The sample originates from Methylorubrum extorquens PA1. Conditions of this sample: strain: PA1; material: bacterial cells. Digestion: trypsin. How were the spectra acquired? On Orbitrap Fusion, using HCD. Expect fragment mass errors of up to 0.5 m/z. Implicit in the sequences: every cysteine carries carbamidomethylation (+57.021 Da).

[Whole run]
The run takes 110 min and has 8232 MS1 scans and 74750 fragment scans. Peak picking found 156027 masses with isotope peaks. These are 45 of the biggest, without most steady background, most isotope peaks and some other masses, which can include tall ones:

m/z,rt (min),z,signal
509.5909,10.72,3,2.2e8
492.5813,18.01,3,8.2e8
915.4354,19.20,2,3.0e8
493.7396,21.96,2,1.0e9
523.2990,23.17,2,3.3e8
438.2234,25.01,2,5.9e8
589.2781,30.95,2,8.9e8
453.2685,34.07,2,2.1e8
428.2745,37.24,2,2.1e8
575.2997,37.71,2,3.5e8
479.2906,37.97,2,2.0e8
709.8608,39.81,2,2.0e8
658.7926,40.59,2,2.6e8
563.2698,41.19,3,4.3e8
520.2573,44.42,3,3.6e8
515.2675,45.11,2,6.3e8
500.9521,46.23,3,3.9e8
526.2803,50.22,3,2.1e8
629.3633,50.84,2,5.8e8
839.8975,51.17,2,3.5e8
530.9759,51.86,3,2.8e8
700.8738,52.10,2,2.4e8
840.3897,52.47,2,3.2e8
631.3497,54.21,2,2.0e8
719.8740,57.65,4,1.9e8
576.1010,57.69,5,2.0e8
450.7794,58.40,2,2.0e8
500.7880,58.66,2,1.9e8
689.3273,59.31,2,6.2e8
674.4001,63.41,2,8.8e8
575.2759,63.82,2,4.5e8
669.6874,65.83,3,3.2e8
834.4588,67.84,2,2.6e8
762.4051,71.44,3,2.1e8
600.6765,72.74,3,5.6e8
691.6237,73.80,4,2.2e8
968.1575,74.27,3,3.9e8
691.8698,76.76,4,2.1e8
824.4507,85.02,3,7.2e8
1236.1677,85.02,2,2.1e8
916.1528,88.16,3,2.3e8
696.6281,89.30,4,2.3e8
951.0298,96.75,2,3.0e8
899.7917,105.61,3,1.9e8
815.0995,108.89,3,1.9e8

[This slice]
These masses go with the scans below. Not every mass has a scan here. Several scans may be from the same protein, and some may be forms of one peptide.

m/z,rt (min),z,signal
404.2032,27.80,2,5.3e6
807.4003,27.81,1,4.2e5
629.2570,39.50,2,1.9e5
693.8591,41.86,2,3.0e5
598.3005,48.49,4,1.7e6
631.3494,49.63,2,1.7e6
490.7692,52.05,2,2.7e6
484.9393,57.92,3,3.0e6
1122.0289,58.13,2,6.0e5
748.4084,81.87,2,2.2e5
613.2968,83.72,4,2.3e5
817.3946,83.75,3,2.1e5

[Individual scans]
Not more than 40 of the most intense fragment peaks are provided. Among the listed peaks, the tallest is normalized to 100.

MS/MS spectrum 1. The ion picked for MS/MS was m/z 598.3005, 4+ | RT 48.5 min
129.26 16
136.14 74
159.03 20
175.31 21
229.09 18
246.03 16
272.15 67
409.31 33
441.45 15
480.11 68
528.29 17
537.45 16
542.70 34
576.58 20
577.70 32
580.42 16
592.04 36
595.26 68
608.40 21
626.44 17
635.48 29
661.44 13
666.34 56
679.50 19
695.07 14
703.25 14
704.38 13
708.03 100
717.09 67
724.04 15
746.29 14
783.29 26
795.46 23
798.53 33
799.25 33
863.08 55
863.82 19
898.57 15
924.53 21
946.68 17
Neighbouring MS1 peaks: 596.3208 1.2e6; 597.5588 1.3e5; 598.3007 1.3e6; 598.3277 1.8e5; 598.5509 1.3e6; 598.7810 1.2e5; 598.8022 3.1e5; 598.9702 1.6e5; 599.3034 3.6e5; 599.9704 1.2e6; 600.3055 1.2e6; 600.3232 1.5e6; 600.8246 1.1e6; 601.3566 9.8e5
Suggested sequence: KPVDPAAPVAHVSYYEADAYAR 0.99
Protein: a variant or close relative of Ergothioneine biosynthesis protein EgtB (egtB, A0AAX3WA06, Methylorubrum extorquens)
Annotated peaks: 136.14 -> imm Y | 175.31 -> y1 | 246.03 -> y2 | 409.31 -> y3 | 480.11 -> y4 or y8^2+ | 537.45 -> b5 | 542.70 -> b11^2+ | 580.42 -> a6 | 592.04 -> b12^2+ | 595.26 -> y5 | 608.40 -> b6 | 626.44 -> b13-H2O^2+ | 635.48 -> b13^2+ | 661.44 -> b7-H2O or b19^3+ | 666.34 -> y6 | 679.50 -> b7 | 708.03 -> b14-H2O^2+ | 717.09 -> b14^2+ | 795.46 -> y7 | 798.53 -> b15^2+ | 863.08 -> b16^2+ | 898.57 -> b17^2+ | 946.68 -> b10

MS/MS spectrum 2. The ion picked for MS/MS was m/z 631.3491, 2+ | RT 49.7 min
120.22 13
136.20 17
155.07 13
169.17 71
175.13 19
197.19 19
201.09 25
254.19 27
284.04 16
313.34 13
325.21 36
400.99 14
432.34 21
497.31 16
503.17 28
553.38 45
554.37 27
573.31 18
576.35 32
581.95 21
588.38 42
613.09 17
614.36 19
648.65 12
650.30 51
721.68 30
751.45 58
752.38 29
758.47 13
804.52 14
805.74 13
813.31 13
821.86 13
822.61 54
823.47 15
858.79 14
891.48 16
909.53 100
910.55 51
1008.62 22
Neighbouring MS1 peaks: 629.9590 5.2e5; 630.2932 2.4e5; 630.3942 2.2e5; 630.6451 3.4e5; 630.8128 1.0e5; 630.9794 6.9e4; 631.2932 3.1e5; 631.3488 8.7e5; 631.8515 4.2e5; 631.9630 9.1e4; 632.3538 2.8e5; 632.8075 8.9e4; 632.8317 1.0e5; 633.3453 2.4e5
Suggested sequence: VGPVSATFAGTVR 0.99
Protein: Putative carbon monoxide dehydrogenase accessory protein CoxG (TK0001_4827, A0A2N9AVS7, Methylorubrum extorquens)
Annotated peaks: 120.22 -> imm F | 175.13 -> y1 | 254.19 -> b3 | 325.21 -> a4 | 432.34 -> y4 | 553.38 -> y11^2+ | 581.95 -> y12^2+ | 650.30 -> y6 | 751.45 -> y7 | 752.38 -> y7 13C | 804.52 -> y8-H2O | 822.61 -> y8 | 823.47 -> y8 13C | 891.48 -> y9-H2O | 909.53 -> y9 | 910.55 -> y9 13C | 1008.62 -> y10

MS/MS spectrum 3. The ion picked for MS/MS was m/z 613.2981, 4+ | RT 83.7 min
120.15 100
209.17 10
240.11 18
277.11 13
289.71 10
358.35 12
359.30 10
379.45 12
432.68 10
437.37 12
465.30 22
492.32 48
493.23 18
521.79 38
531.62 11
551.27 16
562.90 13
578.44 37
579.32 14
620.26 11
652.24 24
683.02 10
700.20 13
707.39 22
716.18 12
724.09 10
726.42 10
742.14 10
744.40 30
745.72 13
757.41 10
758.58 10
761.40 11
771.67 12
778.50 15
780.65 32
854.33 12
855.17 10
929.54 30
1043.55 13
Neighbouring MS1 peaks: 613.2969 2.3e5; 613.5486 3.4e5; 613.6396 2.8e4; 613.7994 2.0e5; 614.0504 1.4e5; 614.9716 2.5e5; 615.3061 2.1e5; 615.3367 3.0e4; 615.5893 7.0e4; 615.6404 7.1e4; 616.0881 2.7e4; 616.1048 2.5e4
Suggested sequence: AHTTWFFEQFLLGDHQPGYR 0.99
Protein: Ergothioneine biosynthesis protein EgtB (egtB, A0AAX3WA06, Methylorubrum extorquens)
Annotated peaks: 120.15 -> imm F | 209.17 -> b2 | 379.45 -> y6^2+ | 465.30 -> y8^2+ | 492.32 -> y4 | 493.23 -> y4 13C | 521.79 -> y9^2+ | 578.44 -> y10^2+ | 620.26 -> y5 | 652.24 -> y11^2+ | 716.18 -> y12^2+ | 726.42 -> b6-H2O | 744.40 -> b6 | 757.41 -> y6 | 761.40 -> b12^2+ | 780.65 -> y13^2+ | 854.33 -> y14^2+ or y7-H2O | 929.54 -> y8

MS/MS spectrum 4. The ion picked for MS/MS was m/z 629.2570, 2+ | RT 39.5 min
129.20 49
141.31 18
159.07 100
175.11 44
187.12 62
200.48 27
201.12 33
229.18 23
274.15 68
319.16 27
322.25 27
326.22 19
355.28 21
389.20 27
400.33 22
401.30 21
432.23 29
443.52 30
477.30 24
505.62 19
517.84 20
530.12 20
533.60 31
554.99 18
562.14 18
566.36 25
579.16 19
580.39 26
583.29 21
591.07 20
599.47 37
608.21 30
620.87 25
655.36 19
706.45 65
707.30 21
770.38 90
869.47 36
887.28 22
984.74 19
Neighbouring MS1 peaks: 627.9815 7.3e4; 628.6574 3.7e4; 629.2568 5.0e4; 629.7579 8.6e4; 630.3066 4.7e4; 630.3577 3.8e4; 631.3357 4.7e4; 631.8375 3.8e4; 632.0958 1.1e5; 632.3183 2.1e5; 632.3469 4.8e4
Suggested sequence: DASDVDDM[Oxidation]AFR 0.99
Protein: Pyruvate kinase (pyk, A0A1S1P7P5, Methylorubrum extorquens)
Annotated peaks: 159.07 -> a2 | 175.11 -> y1 | 187.12 -> b2 | 274.15 -> b3 | 319.16 -> y5-H2O^2+ | 322.25 -> y2 | 389.20 -> b4 | 655.36 -> y5 | 770.38 -> y6 | 869.47 -> y7

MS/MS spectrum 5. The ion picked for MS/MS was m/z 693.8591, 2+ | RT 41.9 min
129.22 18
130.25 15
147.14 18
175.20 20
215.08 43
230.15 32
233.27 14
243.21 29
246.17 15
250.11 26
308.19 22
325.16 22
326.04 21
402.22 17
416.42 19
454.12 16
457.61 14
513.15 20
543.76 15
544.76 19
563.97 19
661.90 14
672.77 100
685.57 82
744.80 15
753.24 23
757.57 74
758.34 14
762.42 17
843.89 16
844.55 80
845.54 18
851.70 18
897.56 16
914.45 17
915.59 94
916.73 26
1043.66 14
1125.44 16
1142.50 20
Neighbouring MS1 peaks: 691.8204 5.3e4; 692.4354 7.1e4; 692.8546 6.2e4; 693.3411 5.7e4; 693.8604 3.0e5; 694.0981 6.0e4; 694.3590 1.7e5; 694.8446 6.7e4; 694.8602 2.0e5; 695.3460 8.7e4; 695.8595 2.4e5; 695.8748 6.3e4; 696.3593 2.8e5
Suggested sequence: ELTQASPEELAAK 0.99
Protein: Putative carbon monoxide dehydrogenase accessory protein CoxG (TK0001_4827, A0A2N9AVS7, Methylorubrum extorquens)
Annotated peaks: 129.22 -> y1-H2O | 147.14 -> y1 | 215.08 -> a2 | 243.21 -> b2 | 402.22 -> y4 | 757.57 -> y7 | 844.55 -> y8 | 845.54 -> y8 13C | 897.56 -> y9-H2O | 915.59 -> y9 | 916.73 -> y9 13C | 1043.66 -> y10

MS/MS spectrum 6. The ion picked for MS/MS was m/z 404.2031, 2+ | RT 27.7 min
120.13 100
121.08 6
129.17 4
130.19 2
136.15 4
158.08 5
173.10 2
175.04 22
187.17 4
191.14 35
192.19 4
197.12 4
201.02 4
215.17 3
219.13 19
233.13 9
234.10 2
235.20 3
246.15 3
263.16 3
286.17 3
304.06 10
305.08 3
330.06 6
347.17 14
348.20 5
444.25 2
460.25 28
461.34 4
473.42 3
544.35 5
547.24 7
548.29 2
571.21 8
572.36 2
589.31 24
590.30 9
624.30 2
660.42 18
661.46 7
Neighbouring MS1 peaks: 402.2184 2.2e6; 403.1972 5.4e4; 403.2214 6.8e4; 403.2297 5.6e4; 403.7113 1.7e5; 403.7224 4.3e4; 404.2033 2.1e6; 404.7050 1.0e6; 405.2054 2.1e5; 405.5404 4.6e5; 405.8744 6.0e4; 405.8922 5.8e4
Suggested sequence: FAEIGDR 0.99
Protein: Pyruvate kinase (pyk, A0A1S1P7P5, Methylorubrum extorquens)
Annotated peaks: 158.08 -> y1-NH3 | 175.04 -> y1 | 191.14 -> a2 | 201.02 -> b2-H2O | 219.13 -> b2 | 347.17 -> y3 | 348.20 -> b3 | 460.25 -> y4 | 571.21 -> y5-H2O | 589.31 -> y5 | 590.30 -> y5 13C | 660.42 -> y6 | 661.46 -> y6 13C

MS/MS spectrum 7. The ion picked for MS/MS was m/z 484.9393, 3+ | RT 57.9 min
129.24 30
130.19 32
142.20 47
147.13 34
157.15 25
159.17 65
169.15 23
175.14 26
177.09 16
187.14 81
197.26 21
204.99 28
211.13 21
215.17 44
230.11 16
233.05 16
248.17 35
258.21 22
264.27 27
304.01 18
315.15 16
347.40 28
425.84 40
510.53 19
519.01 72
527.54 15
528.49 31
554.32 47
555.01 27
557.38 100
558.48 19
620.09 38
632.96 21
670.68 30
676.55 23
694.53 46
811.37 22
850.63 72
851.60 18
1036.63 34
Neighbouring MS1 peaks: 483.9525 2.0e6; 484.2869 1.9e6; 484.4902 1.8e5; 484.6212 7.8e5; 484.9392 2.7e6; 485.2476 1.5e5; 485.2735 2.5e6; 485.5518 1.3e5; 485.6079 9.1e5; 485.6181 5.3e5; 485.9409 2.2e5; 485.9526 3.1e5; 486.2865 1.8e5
Suggested sequence: LTMAWGVHPIVTK 0.99
Protein: Pyruvate kinase (pyk, A0A1S1P7P5, Methylorubrum extorquens)
Annotated peaks: 147.13 -> y1 | 159.17 -> imm W | 187.14 -> a2 | 197.26 -> b2-H2O | 215.17 -> b2 | 230.11 -> y2-H2O | 248.17 -> y2 | 347.40 -> y3 | 425.84 -> y8^2+ | 519.01 -> y9^2+ | 557.38 -> y5 | 558.48 -> y5 13C | 620.09 -> y11^2+ | 670.68 -> y12^2+ | 694.53 -> y6 | 850.63 -> y8 | 851.60 -> y8 13C | 1036.63 -> y9

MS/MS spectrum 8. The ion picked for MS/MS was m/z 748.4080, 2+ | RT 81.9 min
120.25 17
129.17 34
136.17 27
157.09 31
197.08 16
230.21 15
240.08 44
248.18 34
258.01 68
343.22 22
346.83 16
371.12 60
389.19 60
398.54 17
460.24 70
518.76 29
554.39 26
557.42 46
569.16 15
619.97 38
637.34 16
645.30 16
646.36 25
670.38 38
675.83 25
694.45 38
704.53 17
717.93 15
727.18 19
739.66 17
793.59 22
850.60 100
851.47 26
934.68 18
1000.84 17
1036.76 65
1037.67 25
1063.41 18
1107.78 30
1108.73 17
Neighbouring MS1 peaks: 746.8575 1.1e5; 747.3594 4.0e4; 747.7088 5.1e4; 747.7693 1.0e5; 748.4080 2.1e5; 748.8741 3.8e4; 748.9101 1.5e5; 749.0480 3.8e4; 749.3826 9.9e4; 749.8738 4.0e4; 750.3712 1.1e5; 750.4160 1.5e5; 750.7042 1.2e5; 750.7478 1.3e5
Relative to scan 7, the neutral mass is about 43.01 Da heavier. Shared peaks include that scan's y2, y5, y6, y8, y9, y11^2+ and y12^2+.
Suggested sequence: [Carbamyl]-LTMAWGVHPIVTK 0.90
Protein: Pyruvate kinase (pyk, A0A1S1P7P5, Methylorubrum extorquens)
Annotated peaks: 129.17 -> a1 | 157.09 -> b1 | 230.21 -> a2 or y2-H2O | 240.08 -> b2-H2O | 248.18 -> y2 | 371.12 -> b3-H2O | 389.19 -> b3 | 460.24 -> b4 | 518.76 -> y9^2+ or b9^2+ | 554.39 -> y10^2+ | 557.42 -> y5 | 619.97 -> y11^2+ | 646.36 -> b5 | 670.38 -> y12^2+ | 694.45 -> y6 | 739.66 -> precursor-H2O^2+ | 793.59 -> y7 | 850.60 -> y8 | 851.47 -> y8 13C | 1036.76 -> y9 | 1037.67 -> y9 13C | 1107.78 -> y10 | 1108.73 -> y10 13C

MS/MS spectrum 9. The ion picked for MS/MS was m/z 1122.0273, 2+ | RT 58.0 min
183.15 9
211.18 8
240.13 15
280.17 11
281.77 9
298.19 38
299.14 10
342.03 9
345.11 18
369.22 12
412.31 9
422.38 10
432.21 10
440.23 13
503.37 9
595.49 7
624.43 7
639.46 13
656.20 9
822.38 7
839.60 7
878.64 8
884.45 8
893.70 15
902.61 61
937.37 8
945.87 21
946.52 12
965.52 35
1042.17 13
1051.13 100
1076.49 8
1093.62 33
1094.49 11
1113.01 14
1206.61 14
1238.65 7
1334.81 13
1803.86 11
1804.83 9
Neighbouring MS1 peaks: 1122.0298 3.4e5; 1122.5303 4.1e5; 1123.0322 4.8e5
Suggested sequence: AAPLSPEDQQIQSMEDASPTK 0.99
Protein: Ergothioneine biosynthesis protein EgtB (egtB, A0AAX3WA06, Methylorubrum extorquens)
Annotated peaks: 240.13 -> b3 | 345.11 -> y3 | 412.31 -> a5 | 422.38 -> b5-H2O | 432.21 -> y4 | 440.23 -> b5 | 503.37 -> y5 | 878.64 -> y8 | 893.70 -> y16-H2O^2+ | 902.61 -> y16^2+ | 945.87 -> y17^2+ | 965.52 -> y9 | 1042.17 -> y19-H2O^2+ | 1051.13 -> y19^2+ | 1076.49 -> y10-NH3 | 1093.62 -> y10 | 1094.49 -> y10 13C | 1113.01 -> precursor-H2O^2+ | 1206.61 -> y11 | 1334.81 -> y12 | 1803.86 -> y16 | 1804.83 -> y16 13C

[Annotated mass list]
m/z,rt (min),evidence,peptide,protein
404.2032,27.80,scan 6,FAEIGDR,pyk
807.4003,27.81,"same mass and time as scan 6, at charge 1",FAEIGDR,pyk
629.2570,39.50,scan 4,DASDVDDM[Oxidation]AFR,pyk
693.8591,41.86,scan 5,ELTQASPEELAAK,Putative carbon monoxide dehydrogenase accessory protein CoxG (A0A2N9AVS7)
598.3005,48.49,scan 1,KPVDPAAPVAHVSYYEADAYAR,a variant or close relative of egtB
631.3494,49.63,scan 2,VGPVSATFAGTVR,Putative carbon monoxide dehydrogenase accessory protein CoxG (A0A2N9AVS7)
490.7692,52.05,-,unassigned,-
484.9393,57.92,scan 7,LTMAWGVHPIVTK,pyk
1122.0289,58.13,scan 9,AAPLSPEDQQIQSMEDASPTK,egtB
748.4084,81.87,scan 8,[Carbamyl]-LTMAWGVHPIVTK,pyk
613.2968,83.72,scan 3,AHTTWFFEQFLLGDHQPGYR,egtB
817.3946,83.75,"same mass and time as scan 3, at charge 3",AHTTWFFEQFLLGDHQPGYR,egtB

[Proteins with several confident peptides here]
- Scans 1, 3 and 9: 3 peptides of Ergothioneine biosynthesis protein EgtB (egtB, A0AAX3WA06, Methylorubrum extorquens) or of its close relatives.
- Scans 2 and 5: 2 peptides of Putative carbon monoxide dehydrogenase accessory protein CoxG (TK0001_4827, A0A2N9AVS7, Methylorubrum extorquens). These scans cover residues 35-47 and 52-64 of its 158 residues.
- Scans 4, 6, 7 and 8: 3 peptides of Pyruvate kinase (pyk, A0A1S1P7P5, Methylorubrum extorquens). These scans cover residues 408-431 and 441-447 of its 478 residues.